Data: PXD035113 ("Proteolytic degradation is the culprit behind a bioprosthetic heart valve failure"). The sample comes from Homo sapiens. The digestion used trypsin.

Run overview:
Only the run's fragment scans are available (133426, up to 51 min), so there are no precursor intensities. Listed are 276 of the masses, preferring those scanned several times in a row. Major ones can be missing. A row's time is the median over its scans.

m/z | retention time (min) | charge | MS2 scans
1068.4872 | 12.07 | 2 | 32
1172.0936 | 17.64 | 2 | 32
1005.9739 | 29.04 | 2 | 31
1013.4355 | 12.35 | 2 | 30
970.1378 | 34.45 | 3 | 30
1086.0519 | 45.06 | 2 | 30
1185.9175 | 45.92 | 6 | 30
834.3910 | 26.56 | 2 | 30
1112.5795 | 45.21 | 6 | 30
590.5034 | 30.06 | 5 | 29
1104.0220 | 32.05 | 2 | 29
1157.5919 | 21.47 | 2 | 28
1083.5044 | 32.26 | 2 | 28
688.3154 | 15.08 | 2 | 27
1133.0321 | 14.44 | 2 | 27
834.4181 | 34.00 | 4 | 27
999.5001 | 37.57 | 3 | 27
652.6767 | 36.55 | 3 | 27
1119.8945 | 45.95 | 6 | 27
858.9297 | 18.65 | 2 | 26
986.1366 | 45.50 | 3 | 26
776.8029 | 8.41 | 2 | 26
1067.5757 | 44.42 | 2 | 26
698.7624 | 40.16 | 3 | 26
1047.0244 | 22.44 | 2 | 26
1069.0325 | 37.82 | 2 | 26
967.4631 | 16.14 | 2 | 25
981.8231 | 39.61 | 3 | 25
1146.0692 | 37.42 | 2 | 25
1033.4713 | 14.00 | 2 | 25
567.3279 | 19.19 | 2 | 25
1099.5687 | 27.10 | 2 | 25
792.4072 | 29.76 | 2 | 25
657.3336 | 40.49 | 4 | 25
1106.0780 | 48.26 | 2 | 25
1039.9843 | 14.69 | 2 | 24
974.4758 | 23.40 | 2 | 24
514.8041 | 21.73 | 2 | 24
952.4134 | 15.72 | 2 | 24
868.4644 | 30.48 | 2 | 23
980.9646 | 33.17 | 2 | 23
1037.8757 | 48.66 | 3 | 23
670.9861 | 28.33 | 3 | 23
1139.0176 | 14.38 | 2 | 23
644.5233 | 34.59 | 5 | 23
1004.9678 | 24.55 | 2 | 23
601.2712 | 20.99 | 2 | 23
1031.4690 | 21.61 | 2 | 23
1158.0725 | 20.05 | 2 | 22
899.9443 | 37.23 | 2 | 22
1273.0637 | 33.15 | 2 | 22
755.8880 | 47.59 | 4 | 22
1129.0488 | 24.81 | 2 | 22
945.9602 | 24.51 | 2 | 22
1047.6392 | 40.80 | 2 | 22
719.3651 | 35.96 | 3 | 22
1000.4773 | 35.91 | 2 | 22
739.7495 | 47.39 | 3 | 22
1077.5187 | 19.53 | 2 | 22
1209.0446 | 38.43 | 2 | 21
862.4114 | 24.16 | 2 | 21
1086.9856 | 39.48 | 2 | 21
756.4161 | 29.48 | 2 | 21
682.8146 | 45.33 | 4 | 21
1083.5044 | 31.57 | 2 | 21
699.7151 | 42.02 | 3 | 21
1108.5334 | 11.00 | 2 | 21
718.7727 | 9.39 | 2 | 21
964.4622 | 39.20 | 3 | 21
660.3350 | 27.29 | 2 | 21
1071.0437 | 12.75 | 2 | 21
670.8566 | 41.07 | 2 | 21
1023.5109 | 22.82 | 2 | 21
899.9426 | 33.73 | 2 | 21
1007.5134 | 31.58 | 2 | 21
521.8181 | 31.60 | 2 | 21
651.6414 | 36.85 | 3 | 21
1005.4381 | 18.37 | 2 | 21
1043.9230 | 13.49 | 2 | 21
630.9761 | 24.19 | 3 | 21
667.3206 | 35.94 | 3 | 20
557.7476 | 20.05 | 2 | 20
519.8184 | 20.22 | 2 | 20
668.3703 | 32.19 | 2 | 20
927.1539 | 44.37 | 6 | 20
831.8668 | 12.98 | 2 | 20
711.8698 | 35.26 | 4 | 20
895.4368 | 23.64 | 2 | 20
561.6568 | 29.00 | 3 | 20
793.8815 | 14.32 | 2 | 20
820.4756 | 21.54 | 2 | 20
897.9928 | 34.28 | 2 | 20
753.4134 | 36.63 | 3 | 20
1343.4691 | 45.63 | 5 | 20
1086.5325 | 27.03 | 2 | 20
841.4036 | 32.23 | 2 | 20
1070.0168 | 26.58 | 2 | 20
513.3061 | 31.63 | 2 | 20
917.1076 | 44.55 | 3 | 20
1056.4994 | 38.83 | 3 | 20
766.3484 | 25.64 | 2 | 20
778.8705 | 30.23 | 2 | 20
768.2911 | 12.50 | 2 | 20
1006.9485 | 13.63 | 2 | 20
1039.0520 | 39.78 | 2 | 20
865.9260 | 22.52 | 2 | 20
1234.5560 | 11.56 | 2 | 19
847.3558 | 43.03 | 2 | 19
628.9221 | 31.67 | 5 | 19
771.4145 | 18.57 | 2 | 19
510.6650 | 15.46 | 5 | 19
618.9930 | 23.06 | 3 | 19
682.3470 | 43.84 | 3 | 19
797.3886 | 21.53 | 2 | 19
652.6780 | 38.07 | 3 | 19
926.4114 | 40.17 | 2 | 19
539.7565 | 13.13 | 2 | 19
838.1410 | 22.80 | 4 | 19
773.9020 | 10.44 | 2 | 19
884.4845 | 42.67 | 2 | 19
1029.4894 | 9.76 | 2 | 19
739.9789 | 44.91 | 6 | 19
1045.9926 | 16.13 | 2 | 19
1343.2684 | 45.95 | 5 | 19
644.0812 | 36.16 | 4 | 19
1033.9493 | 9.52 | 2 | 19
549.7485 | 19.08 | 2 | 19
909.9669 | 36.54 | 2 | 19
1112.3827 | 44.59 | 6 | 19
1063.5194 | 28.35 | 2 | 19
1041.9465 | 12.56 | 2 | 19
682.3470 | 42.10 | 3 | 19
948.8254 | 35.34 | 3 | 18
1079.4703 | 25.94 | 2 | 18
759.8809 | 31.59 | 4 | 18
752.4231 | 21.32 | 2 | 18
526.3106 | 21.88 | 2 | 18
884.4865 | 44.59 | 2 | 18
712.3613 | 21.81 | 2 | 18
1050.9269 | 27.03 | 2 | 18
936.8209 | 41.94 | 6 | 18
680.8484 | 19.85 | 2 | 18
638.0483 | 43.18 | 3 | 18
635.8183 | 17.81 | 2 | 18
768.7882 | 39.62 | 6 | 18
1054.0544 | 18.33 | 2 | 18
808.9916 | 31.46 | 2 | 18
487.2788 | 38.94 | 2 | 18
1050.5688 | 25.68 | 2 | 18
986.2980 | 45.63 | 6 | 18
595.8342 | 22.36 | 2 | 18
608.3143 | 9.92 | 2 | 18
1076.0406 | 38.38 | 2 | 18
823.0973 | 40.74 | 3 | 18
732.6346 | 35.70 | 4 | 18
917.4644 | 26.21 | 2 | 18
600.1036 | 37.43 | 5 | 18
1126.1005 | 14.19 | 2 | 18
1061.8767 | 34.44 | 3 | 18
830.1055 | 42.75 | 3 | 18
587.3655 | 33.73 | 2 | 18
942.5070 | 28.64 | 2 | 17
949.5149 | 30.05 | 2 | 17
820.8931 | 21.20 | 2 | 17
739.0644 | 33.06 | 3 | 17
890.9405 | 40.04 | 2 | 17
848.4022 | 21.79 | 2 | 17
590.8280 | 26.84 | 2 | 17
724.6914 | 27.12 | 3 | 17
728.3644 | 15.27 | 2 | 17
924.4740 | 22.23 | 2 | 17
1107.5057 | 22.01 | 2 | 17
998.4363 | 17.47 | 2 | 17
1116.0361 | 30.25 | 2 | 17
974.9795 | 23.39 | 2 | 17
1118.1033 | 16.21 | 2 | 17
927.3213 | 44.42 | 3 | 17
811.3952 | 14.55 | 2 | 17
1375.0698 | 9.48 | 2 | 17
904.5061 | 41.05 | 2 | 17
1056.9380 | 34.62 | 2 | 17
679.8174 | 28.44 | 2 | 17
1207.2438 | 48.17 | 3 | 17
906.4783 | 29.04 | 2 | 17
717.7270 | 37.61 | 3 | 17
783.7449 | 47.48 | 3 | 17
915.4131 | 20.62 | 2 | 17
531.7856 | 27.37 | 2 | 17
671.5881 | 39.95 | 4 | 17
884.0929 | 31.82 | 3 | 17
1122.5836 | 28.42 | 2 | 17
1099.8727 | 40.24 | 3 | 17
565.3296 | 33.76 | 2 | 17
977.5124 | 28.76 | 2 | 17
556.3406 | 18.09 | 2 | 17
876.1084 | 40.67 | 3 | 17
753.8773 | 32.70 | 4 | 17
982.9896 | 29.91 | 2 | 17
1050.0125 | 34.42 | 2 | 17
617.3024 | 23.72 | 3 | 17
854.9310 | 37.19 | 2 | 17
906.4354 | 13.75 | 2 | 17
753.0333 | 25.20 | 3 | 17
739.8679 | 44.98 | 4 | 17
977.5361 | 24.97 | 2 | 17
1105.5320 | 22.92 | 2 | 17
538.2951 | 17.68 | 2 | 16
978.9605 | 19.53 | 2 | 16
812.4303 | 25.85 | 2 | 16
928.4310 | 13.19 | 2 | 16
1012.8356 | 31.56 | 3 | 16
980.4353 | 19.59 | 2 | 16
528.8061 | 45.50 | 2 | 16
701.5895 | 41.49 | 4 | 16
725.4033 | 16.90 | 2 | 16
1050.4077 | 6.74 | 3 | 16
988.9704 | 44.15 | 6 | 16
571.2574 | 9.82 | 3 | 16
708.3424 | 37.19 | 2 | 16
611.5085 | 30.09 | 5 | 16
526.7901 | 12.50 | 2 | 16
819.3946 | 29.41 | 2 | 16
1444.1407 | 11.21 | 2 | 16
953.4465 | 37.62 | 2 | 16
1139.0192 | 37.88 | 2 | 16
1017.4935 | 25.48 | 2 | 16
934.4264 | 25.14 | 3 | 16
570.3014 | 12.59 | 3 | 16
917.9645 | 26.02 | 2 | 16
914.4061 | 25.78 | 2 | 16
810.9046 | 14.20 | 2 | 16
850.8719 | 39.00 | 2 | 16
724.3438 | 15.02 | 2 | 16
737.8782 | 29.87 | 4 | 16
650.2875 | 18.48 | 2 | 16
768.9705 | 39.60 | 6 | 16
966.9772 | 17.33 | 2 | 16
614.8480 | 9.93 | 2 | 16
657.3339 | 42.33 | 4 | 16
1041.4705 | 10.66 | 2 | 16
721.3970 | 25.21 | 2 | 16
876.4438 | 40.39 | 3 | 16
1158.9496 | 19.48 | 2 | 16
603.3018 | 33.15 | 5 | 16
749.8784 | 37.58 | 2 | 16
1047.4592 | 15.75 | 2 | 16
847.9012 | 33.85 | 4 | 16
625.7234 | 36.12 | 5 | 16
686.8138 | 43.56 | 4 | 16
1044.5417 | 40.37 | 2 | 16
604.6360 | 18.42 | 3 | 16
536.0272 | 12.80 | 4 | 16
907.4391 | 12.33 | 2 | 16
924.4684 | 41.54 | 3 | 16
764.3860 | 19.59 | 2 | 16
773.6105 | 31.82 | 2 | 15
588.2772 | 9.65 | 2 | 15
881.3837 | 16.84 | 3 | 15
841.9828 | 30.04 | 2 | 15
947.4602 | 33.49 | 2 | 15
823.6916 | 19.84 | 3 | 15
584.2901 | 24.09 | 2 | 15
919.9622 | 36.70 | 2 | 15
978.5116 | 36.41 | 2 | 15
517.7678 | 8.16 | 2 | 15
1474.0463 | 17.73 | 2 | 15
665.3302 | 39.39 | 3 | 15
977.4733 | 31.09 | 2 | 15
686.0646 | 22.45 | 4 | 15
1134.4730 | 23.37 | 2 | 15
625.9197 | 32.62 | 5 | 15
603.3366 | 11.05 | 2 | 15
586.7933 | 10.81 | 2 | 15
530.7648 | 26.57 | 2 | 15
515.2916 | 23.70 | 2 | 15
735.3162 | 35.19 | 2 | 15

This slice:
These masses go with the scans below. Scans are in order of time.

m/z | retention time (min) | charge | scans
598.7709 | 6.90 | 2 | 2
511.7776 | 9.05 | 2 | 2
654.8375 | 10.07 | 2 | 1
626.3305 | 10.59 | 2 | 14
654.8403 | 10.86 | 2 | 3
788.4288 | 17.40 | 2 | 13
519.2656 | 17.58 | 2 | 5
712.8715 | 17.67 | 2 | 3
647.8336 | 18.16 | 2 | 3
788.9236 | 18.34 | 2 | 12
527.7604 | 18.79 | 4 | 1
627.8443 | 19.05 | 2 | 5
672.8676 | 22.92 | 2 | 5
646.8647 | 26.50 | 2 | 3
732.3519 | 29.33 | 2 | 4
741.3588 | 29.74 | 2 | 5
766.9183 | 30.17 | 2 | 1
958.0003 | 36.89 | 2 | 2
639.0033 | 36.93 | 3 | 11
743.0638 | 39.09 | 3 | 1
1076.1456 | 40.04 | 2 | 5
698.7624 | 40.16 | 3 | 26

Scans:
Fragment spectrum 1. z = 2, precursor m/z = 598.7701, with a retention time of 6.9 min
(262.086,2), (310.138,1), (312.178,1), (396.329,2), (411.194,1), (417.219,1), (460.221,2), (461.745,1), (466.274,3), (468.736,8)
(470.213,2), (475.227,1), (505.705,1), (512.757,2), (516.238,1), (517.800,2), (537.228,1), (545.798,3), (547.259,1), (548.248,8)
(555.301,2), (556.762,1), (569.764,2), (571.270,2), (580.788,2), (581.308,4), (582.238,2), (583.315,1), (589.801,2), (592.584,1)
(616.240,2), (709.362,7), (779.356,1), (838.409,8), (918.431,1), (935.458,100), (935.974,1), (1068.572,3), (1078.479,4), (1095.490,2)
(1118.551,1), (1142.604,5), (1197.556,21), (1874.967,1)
Possible peptides:
1. TC[Carbamidomethyl]PEQDKYR [0.99]
Peak assignments: b2 (262.086); y6-NH3(2+) (411.194); y3 (466.274); y8(2+) (548.248); y4 (581.308); b5 (616.240); y5 (709.362); y6 (838.409); y7-NH3 (918.431); y7 (935.458); y8 (1095.490)

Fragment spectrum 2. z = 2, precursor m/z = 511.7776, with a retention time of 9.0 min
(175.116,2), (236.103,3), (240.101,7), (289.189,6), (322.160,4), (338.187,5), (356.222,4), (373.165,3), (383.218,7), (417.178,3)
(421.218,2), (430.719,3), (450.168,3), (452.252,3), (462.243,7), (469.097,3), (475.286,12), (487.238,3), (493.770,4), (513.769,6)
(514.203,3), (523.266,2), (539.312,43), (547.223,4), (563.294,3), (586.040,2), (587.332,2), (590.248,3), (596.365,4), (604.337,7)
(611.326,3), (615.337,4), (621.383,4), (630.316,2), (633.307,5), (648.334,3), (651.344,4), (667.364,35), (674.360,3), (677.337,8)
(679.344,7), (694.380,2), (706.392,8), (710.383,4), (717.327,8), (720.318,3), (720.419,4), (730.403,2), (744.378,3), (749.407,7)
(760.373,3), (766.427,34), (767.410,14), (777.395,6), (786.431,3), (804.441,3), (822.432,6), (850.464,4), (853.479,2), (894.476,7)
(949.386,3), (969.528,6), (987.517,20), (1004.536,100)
Possible peptides:
1. QQVQGVHAR [0.99]
Peak assignments: y1 (175.116); b2-NH3 (240.101); b3-H2O (338.187); y3 (383.218); b5-H2O (523.266); y5 (539.312); y6 (667.364); y7-NH3 (749.407); b7-NH3 (760.373); y7 (766.427); b7 (777.395); y8 (894.476)

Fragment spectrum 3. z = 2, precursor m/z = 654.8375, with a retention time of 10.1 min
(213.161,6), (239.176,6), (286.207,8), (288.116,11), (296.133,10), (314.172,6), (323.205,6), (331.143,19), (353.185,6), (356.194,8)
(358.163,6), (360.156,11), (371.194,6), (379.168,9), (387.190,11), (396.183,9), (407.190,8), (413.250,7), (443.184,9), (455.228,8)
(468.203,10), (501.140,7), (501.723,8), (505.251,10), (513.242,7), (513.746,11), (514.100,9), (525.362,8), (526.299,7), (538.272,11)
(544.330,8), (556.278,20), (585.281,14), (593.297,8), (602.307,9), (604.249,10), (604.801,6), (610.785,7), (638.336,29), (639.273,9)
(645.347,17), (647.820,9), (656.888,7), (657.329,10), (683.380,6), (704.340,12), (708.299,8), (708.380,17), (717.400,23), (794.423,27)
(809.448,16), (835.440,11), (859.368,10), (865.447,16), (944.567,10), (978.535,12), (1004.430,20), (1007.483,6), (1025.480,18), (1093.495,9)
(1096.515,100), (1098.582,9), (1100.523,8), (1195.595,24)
Possible peptides:
1. IVAC[Carbamidomethyl]ASYK[Carbamidomethyl]PSR [0.70]
Peak assignments: b2 (213.161); internal VAC[Carbamidomethyl] (331.143); y8(2+) (513.242); y4 (544.330); b6 (602.307); y6 (794.423); y7 (865.447); y8-H2O (1007.483); y8 (1025.480); y9 (1096.515); y10 (1195.595)

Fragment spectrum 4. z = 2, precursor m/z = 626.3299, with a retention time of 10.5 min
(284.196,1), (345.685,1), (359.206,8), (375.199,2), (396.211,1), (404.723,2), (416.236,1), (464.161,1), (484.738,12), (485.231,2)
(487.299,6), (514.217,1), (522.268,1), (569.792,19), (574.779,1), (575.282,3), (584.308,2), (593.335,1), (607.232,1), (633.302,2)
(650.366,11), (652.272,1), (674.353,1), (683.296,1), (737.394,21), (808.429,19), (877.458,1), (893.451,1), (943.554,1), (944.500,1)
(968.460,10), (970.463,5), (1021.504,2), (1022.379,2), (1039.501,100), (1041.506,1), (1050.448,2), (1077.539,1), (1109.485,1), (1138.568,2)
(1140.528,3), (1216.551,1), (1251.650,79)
Possible peptides:
1. IVAC[Carbamidomethyl]ASYKPSR [0.99]
Peak assignments: b3 (284.196); y3 (359.206); y7-NH3(2+) (396.211); y7(2+) (404.723); y8(2+) (484.738); y4 (487.299); y10(2+) (569.792); y5 (650.366); y6 (737.394); y7 (808.429); b8 (893.451); y8 (968.460); y9-H2O (1021.504); y9 (1039.501); b10 (1077.539); y10 (1138.568); precursor (1251.650)

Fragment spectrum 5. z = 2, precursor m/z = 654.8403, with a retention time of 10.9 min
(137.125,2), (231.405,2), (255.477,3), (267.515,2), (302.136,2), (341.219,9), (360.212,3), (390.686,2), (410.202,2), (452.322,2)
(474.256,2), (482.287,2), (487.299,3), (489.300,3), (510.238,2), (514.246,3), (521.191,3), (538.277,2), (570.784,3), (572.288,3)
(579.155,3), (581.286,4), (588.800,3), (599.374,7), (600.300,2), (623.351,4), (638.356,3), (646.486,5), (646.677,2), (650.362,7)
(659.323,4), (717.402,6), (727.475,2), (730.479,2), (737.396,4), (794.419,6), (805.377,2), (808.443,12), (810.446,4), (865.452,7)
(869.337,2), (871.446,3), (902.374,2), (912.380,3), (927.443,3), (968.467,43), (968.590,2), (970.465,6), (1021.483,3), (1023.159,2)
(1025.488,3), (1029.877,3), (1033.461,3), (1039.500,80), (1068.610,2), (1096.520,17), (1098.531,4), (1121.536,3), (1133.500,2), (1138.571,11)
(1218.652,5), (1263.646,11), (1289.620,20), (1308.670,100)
Against scan 4, this peptide measures about 57.02 Da heavier. The peaks in common include that scan's y4, y5, y6, y7, y8, y9 and y10. Moved by the same mass: scan 4's b3 to 341.219.
Possible peptides:
1. [Carbamidomethyl]-IVAC[Carbamidomethyl]ASYKPSR [0.85]
Peak assignments: b3 (341.219); y4 (487.299); b5 (572.288); y5 (650.362); b6 (659.323); y6 (737.396); y7 (808.443); y8 (968.467); y9-H2O (1021.483); y9 (1039.500); y10-NH3 (1121.536); y10 (1138.571); precursor (1308.670)

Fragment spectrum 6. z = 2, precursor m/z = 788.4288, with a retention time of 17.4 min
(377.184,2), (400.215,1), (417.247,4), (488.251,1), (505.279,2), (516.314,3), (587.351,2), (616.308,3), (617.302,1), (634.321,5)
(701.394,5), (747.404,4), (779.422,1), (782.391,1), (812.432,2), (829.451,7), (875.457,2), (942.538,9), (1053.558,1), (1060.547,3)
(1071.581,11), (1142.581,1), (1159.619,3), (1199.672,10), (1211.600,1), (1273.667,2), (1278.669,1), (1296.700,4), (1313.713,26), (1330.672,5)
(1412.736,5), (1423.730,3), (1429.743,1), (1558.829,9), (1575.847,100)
Possible peptides:
1. YVNKEIQNAVNGVK [0.99]
Peak assignments: b3 (377.184); y4-NH3 (400.215); y4 (417.247); b4-NH3 (488.251); b4 (505.279); y5 (516.314); y6 (587.351); b5-H2O (616.308); b5-NH3 (617.302); b5 (634.321); y7 (701.394); b6 (747.404); precursor-H2O(2+) (779.422); y8-NH3 (812.432); y8 (829.451); b7 (875.457); y9 (942.538); y10-H2O (1053.558); b9 (1060.547); y10 (1071.581); b10-NH3 (1142.581); b10 (1159.619); y11 (1199.672); b11 (1273.667); y12-NH3 (1296.700); y12 (1313.713); b12 (1330.672); b13-NH3 (1412.736); b13 (1429.743); precursor (1575.847)

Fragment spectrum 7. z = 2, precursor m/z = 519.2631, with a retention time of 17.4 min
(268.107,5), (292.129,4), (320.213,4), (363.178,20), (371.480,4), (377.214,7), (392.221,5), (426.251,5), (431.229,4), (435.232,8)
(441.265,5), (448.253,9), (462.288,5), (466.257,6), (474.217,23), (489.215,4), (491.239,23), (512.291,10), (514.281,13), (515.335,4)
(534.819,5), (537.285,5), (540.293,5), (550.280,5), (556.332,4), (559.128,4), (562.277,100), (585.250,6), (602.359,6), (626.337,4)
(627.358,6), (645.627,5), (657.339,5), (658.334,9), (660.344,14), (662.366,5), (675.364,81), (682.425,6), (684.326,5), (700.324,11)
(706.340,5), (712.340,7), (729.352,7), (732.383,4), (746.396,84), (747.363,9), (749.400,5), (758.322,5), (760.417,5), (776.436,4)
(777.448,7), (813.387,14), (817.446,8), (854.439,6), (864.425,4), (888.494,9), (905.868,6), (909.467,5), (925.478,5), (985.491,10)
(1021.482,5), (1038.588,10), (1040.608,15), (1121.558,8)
Possible peptides:
1. AGYALAQMGR [0.99]
Peak assignments: b3 (292.129); y3 (363.178); y4-NH3 (474.217); y4 (491.239); y5 (562.277); b7-H2O (657.339); y6-NH3 (658.334); y6 (675.364); y7 (746.396); y8 (909.467)

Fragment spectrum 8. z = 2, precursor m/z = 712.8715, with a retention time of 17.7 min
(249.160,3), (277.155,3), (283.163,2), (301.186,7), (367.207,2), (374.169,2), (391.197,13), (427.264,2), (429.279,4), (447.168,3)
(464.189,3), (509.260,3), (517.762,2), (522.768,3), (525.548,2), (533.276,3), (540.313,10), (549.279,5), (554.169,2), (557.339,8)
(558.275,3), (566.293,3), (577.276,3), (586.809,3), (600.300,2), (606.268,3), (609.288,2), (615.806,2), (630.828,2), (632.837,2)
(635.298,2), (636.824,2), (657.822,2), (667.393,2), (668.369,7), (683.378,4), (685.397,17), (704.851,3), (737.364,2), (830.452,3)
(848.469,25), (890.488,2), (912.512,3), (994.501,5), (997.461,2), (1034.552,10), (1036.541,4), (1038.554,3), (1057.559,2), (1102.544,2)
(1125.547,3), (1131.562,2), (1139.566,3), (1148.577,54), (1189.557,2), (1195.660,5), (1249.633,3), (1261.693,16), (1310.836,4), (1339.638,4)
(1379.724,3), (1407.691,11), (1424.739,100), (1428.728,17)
Possible peptides:
1. YLNWYQQKPGK [0.99]
Peak assignments: a2 (249.160); b2 (277.155); y3 (301.186); b3-NH3 (374.169); b3 (391.197); y4 (429.279); internal NWY (464.189); y8-NH3(2+) (509.260); y5-NH3 (540.313); a4 (549.279); y5 (557.339); b4 (577.276); internal WYQQ (606.268); y6-NH3 (668.369); y6 (685.397); y7 (848.469); y8 (1034.552); y9-NH3 (1131.562); y9 (1148.577); precursor (1424.739)

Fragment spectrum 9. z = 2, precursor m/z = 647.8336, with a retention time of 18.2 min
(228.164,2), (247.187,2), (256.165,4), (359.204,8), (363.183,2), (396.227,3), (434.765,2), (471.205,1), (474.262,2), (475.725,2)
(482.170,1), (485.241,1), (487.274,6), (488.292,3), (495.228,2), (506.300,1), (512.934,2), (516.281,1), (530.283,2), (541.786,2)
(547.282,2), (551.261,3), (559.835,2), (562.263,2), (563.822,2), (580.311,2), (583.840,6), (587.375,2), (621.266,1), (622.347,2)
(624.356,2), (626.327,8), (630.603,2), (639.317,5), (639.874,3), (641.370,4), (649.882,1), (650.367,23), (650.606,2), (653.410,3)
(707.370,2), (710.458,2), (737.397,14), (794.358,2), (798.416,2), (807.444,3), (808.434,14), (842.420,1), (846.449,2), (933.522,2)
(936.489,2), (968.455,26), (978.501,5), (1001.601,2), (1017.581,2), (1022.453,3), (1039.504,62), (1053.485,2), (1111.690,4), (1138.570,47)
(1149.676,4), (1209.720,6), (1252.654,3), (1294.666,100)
Relative to scan 5, the neutral mass is about 14.01 Da lighter. Recurring here: that scan's y5, y6, y7, y8, y9 and y10.
Possible peptides:
1. [Carbamyl]-IVAC[Carbamidomethyl]ASYKPSR [0.80]
Peak assignments: b2 (256.165); y3 (359.204); y8-H2O(2+) (475.725); internal C[Carbamidomethyl]ASY (482.170); precursor-NH3(2+) (639.317); y5 (650.367); y6 (737.397); y7 (808.434); y8 (968.455); y9 (1039.504); y10 (1138.570); precursor (1294.666)

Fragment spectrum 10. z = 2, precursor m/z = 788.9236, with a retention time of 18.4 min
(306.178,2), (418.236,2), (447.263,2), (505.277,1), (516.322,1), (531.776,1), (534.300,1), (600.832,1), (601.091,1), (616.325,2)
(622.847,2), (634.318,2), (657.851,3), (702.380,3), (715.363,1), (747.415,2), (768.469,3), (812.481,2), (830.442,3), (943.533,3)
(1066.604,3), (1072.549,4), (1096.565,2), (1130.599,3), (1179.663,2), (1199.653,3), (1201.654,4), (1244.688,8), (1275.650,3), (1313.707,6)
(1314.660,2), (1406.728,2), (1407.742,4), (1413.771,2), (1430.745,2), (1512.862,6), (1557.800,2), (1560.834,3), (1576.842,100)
Compared with scan 6, this peptide measures about 0.99 Da heavier. The peaks in common include that scan's b4, b5 and b6. Shifted by that mass: scan 6's b13 to 1430.745, y4 to 418.236, y7 to 702.380, y8 to 830.442, y9 to 943.533.
Possible peptides:
1. YVNKEIQNAVN[Deamidated]GVK [0.70]
2. YVNKEIQN[Deamidated]AVNGVK [0.10]
These differ only in where the modification sits.
Peak assignments for the leading candidate: y4 (418.236); b4 (505.277); y11(2+) (600.832); b5 (634.318); y12(2+) (657.851); y7 (702.380); b6 (747.415); y8 (830.442); y9 (943.533); y10 (1072.549); y13 (1413.771); b13 (1430.745); precursor (1576.842)

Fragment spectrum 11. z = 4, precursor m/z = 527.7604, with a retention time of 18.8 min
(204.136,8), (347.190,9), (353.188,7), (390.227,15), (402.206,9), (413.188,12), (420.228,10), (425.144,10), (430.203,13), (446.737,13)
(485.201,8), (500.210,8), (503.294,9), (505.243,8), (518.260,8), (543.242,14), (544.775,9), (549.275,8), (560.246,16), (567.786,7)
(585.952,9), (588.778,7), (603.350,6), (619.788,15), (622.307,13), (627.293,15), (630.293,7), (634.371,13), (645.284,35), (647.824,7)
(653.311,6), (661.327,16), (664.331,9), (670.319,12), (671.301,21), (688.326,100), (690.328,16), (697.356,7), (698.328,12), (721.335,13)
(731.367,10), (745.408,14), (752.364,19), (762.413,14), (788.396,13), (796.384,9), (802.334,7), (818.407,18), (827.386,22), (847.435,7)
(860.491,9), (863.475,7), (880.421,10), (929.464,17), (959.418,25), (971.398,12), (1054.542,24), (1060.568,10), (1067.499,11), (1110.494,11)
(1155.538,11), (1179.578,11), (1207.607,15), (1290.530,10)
Possible peptides:
1. KWDPYKQGFGNVATNT[Dehydrated]DGK [0.20]
2. KWDPYKQGFGNVATNTD[Dehydrated]GK [0.15]
3. KWDPYKQGFGNVAT[Dehydrated]NTDGK [0.05]
These differ only in where the modification sits.
Peak assignments for the leading candidate: y2 (204.136); y4 (402.206); b3-NH3 (413.188); internal YKQ (420.228); b3 (430.203); b11(2+) (661.327); y7-H2O (670.319); y7-NH3 (671.301); y7 (688.326); b5 (690.328); b14-NH3(2+) (788.396); b6 (818.407); b7-NH3 (929.464); b10 (1207.607)

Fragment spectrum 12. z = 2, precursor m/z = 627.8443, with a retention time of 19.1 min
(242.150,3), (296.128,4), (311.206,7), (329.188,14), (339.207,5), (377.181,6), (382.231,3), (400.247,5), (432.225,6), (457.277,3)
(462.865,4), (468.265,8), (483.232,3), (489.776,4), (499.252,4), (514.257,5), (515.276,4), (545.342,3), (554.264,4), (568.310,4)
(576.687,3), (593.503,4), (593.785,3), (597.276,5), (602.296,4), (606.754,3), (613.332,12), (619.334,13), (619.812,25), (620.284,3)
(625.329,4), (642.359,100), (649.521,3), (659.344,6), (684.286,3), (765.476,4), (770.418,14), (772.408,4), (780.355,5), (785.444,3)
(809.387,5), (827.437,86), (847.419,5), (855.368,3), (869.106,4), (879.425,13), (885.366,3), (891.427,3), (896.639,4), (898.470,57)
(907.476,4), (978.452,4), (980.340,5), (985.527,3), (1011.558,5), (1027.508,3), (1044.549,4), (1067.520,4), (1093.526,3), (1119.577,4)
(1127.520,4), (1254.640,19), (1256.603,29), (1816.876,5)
Possible peptides:
1. VGSLAGQPLQER [0.99]
Peak assignments: internal LQ (242.150); b4-H2O (339.207); y3 (432.225); b7 (613.332); precursor-NH3(2+) (619.334); y5-NH3 (625.329); y5 (642.359); y6 (770.418); y7 (827.437); y8 (898.470); y9 (1011.558)

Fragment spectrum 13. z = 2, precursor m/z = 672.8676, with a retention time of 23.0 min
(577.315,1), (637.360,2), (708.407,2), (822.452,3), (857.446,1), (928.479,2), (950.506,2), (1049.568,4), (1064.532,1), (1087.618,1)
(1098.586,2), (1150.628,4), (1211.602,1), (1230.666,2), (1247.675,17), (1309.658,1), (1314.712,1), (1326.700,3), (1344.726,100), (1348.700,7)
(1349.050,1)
Possible peptides:
1. PPTVQNAYIVSR [0.99]
Peak assignments: y5 (637.360); y6 (708.407); y7 (822.452); y8 (950.506); y9 (1049.568); y10 (1150.628); y11-NH3 (1230.666); y11 (1247.675); precursor (1344.726)

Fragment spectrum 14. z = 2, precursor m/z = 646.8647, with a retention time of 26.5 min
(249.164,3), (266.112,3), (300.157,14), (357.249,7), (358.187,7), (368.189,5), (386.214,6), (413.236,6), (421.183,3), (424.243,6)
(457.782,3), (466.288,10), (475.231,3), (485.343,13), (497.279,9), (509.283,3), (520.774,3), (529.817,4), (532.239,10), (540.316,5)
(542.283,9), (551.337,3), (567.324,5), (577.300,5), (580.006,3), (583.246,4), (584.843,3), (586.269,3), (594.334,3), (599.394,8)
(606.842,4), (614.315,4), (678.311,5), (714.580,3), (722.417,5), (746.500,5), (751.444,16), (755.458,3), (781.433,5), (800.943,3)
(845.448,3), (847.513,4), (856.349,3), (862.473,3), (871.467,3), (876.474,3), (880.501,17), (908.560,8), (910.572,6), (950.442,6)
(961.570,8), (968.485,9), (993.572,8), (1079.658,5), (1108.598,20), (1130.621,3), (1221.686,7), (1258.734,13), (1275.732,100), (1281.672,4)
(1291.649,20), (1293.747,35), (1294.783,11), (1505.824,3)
Possible peptides:
1. ALDIEIATYRK [0.99]
Peak assignments: b3 (300.157); b4 (413.236); b5 (542.283); y4 (567.324); y6 (751.444); y7-H2O (862.473); y7 (880.501); y8 (993.572); y9 (1108.598); y10 (1221.686)

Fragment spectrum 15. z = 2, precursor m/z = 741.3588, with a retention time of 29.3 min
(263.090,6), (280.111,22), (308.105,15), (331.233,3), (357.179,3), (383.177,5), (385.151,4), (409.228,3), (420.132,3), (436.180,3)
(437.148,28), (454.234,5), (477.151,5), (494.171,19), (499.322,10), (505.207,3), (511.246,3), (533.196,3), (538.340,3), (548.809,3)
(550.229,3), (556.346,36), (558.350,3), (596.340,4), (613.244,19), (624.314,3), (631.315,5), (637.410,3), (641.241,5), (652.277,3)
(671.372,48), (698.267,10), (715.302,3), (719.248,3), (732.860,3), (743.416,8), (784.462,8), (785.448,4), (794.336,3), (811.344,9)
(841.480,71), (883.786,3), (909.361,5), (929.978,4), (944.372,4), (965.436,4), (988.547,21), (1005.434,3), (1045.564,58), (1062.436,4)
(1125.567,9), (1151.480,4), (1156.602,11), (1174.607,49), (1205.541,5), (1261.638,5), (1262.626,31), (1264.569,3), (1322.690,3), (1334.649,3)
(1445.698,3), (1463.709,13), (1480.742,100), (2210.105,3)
Possible peptides:
1. C[Carbamidomethyl]FEGFGIDGPAIAK [0.99]
Peak assignments: a2 (280.111); b2 (308.105); y3 (331.233); b3 (437.148); b4 (494.171); y5 (499.322); y6 (556.346); a5 (613.244); b5 (641.241); y7 (671.372); b6 (698.267); y8 (784.462); b7 (811.344); y9 (841.480); y10 (988.547); y11 (1045.564); b10-H2O (1062.436); b11 (1151.480); y12-H2O (1156.602); y12 (1174.607); b12 (1264.569)

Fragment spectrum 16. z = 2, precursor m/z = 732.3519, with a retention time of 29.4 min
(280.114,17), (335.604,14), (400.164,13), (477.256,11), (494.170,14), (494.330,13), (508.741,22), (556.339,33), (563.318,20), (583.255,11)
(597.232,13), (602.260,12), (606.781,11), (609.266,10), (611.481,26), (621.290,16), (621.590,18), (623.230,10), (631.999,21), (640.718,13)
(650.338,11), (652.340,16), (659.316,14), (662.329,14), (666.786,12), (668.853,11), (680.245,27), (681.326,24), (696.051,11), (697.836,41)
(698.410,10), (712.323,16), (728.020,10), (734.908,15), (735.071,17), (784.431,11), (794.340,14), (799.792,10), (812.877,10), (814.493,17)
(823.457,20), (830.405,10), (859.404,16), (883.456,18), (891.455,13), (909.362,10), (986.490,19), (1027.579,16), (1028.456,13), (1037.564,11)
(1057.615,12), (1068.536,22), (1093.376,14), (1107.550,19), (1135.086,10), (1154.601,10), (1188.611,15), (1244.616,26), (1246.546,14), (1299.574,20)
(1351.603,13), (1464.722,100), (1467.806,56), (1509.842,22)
Possible peptides:
1. C[Carbamidomethyl]FEGFGID[Dehydrated]GPAIAK [0.35]
Peak assignments: a2 (280.114); y10-NH3(2+) (477.256); b4 (494.170); y6 (556.339); b5-H2O (623.230); y13(2+) (652.340); b6-H2O (680.245); y9 (823.457); b12 (1246.546); b13-H2O (1299.574)

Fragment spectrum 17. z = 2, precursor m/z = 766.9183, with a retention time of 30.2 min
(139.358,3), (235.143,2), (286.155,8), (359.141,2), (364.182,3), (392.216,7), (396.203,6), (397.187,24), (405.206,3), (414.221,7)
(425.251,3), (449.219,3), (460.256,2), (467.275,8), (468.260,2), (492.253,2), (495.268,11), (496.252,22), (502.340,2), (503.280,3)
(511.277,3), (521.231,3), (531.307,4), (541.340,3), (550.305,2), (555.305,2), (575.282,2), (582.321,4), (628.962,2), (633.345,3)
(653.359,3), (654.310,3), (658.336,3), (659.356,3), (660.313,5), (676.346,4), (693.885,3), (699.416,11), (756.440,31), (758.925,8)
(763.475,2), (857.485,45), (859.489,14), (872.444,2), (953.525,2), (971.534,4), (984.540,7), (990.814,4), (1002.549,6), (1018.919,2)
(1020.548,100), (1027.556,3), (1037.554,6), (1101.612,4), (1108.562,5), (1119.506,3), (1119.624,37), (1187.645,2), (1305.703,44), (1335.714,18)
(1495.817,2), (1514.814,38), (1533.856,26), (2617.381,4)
Possible peptides:
1. QVWVYTGASVLGPR [0.99]
Peak assignments: internal VW (286.155); b3-H2O (396.203); b3-NH3 (397.187); b3 (414.221); y4-NH3 (425.251); internal WVY (449.219); b4-H2O (495.268); b4-NH3 (496.252); y5 (541.340); y12(2+) (653.359); b5-H2O (658.336); b5 (676.346); y13-H2O(2+) (693.885); y7 (699.416); y8 (756.440); y9 (857.485); y10-H2O (1002.549); y10 (1020.548); y11-H2O (1101.612); y11 (1119.624); y12 (1305.703)

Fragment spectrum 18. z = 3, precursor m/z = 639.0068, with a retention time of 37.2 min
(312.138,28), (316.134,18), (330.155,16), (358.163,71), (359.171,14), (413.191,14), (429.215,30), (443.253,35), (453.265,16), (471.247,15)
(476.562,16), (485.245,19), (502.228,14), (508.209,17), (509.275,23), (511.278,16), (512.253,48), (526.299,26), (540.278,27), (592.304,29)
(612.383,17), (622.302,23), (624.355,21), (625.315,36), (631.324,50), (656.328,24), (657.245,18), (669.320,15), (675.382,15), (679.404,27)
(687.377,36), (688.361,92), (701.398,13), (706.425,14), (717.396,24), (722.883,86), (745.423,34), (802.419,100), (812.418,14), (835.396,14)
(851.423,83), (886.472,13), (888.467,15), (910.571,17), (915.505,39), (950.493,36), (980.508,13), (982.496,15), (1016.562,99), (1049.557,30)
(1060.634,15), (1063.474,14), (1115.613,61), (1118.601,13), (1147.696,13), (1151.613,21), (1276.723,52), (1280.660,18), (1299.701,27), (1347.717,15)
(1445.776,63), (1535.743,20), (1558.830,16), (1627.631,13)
Possible peptides:
1. IEDLPTMVTLGNSFLHK [0.90]
Peak assignments: b3 (358.163); internal PTMV (429.215); a4 (443.253); b4 (471.247); y13(2+) (722.883); y7 (802.419); y8 (915.505); b9-H2O (982.496); y9 (1016.562); y10 (1115.613); y12 (1347.717)

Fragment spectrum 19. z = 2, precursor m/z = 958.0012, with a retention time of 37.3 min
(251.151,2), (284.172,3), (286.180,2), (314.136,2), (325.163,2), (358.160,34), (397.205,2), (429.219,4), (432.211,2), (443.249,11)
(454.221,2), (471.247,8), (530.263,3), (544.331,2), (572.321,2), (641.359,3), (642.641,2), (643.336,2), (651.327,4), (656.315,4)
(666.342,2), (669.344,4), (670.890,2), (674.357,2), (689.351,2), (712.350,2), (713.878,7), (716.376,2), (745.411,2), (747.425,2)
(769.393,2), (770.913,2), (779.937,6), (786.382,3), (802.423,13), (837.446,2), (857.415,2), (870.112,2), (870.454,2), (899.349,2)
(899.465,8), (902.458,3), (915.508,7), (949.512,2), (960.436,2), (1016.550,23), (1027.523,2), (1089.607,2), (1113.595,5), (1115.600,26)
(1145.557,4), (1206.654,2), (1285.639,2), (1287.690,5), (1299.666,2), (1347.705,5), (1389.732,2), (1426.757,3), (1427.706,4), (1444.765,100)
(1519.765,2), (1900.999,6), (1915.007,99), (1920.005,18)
Same neutral mass as scan 18, at another charge and at about the same time. The peaks in common include scan 18's b3, b4, y7, y8, y9, y10 and y12.
Possible peptides:
1. IEDLPTMVTLGNSFLHK [0.99]
Peak assignments: internal LH (251.151); y2 (284.172); b3 (358.160); internal PTMV (429.219); a4 (443.249); b4 (471.247); internal PTMVT (530.263); y4 (544.331); b6-H2O (651.327); b6 (669.344); y12(2+) (674.357); y13-H2O(2+) (713.878); y6 (745.411); y14-NH3(2+) (770.913); y7 (802.423); b8 (899.465); y8 (915.508); y9 (1016.550); b10 (1113.595); y10 (1115.600); y12 (1347.705); y13-H2O (1426.757); y13 (1444.765); precursor (1915.007)

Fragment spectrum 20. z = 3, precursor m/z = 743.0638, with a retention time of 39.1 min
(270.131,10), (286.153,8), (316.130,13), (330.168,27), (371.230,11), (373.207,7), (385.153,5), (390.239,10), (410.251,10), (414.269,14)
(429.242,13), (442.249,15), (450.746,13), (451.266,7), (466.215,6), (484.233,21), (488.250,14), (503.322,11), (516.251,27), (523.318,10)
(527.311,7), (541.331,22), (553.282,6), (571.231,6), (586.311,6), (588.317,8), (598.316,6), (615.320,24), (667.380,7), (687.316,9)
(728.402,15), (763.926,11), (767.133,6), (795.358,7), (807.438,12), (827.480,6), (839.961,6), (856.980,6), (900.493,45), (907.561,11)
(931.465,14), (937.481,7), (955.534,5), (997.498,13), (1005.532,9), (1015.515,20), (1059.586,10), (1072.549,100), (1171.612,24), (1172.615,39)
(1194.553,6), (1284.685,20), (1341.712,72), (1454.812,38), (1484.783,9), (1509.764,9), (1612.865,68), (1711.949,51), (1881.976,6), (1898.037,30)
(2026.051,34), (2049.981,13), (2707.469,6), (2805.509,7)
Possible peptides:
1. EWVTVKLNELELENQNLR [0.90]
Peak assignments: b2 (316.130); b4 (516.251); b10-NH3(2+) (598.316); b5 (615.320); y8-H2O (997.498); y8 (1015.515); b11 (1341.712); b12 (1454.812); y12 (1484.783); y13 (1612.865); y14 (1711.949)

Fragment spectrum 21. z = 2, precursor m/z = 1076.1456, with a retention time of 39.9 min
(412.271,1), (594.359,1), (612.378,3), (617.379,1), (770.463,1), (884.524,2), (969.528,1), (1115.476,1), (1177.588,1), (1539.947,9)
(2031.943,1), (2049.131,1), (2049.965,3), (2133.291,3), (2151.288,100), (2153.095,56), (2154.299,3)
Possible peptides:
1. LNLVATPLFLK[Carbamidomethyl]PGIPYPIK [0.35]
Peak assignments: b6-H2O (594.359); b6 (612.378); y13(2+) (770.463); y8 (884.524); y13 (1539.947); precursor (2151.288)

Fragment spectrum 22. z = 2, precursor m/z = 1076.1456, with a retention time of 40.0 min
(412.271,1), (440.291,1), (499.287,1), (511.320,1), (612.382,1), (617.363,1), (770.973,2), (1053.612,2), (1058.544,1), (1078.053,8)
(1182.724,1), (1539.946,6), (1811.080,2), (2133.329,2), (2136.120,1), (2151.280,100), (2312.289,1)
Possible peptides:
1. LNLVATPLFLK[Carbamidomethyl]PGIPYPIK [0.35]
Peak assignments: b4 (440.291); b5 (511.320); b6 (612.382); y5 (617.363); y10 (1182.724); y13 (1539.946); y16 (1811.080); precursor (2151.280)

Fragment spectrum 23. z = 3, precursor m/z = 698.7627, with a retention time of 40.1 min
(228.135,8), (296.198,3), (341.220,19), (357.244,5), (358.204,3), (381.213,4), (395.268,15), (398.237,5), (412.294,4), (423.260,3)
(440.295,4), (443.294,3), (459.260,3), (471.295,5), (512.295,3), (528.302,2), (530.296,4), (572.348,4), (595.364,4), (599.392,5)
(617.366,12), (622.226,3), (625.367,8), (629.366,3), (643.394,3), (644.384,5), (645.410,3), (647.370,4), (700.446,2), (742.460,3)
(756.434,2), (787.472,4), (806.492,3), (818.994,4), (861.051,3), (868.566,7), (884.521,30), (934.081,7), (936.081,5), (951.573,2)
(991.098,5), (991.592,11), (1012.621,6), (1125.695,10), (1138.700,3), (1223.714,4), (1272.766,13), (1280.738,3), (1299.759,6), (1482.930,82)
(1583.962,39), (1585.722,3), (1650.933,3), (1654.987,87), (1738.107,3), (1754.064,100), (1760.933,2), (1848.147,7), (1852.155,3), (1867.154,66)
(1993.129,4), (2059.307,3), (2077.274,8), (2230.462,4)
Possible peptides:
1. LNLVATPLFLKPGIPYPIK [0.99]
Peak assignments: b2 (228.135); b3 (341.220); y3 (357.244); internal NLVA (398.237); a4 (412.294); b4-NH3 (423.260); b4 (440.295); internal TPLF (459.260); internal PLFL (471.295); internal PLFLK (599.392); y5 (617.366); b12-H2O(2+) (645.410); y7 (787.472); y15-H2O(2+) (818.994); y8 (884.521); y17(2+) (934.081); b9-H2O (951.573); y18(2+) (991.098); y18(2+) isotope (991.592); y9 (1012.621); y10 (1125.695); y11 (1272.766); y13 (1482.930); y14 (1583.962); y15 (1654.987); y16 (1754.064); y17 (1867.154)

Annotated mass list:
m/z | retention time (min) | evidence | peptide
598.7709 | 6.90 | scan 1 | TC[Carbamidomethyl]PEQDKYR
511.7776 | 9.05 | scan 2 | QQVQGVHAR
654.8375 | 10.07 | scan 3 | IVAC[Carbamidomethyl]ASYK[Carbamidomethyl]PSR (uncertain)
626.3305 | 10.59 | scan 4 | IVAC[Carbamidomethyl]ASYKPSR
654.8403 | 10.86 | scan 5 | [Carbamidomethyl]-IVAC[Carbamidomethyl]ASYKPSR
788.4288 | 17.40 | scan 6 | YVNKEIQNAVNGVK
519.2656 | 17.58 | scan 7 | AGYALAQMGR
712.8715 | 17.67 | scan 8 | YLNWYQQKPGK
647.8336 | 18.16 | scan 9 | [Carbamyl]-IVAC[Carbamidomethyl]ASYKPSR (uncertain)
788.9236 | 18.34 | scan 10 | YVNKEIQNAVN[Deamidated]GVK (site uncertain)
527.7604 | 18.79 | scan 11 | KWDPYKQGFGNVATNT[Dehydrated]DGK (only a guess)
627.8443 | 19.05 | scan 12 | VGSLAGQPLQER
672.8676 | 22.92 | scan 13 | PPTVQNAYIVSR
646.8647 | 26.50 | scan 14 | ALDIEIATYRK
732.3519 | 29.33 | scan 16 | C[Carbamidomethyl]FEGFGID[Dehydrated]GPAIAK (only a guess)
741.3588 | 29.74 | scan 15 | C[Carbamidomethyl]FEGFGIDGPAIAK
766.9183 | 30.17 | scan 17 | QVWVYTGASVLGPR
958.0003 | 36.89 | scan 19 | IEDLPTMVTLGNSFLHK
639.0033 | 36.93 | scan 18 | IEDLPTMVTLGNSFLHK
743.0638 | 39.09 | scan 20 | EWVTVKLNELELENQNLR
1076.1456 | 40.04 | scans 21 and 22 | LNLVATPLFLK[Carbamidomethyl]PGIPYPIK (only a guess)
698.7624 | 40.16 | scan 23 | LNLVATPLFLKPGIPYPIK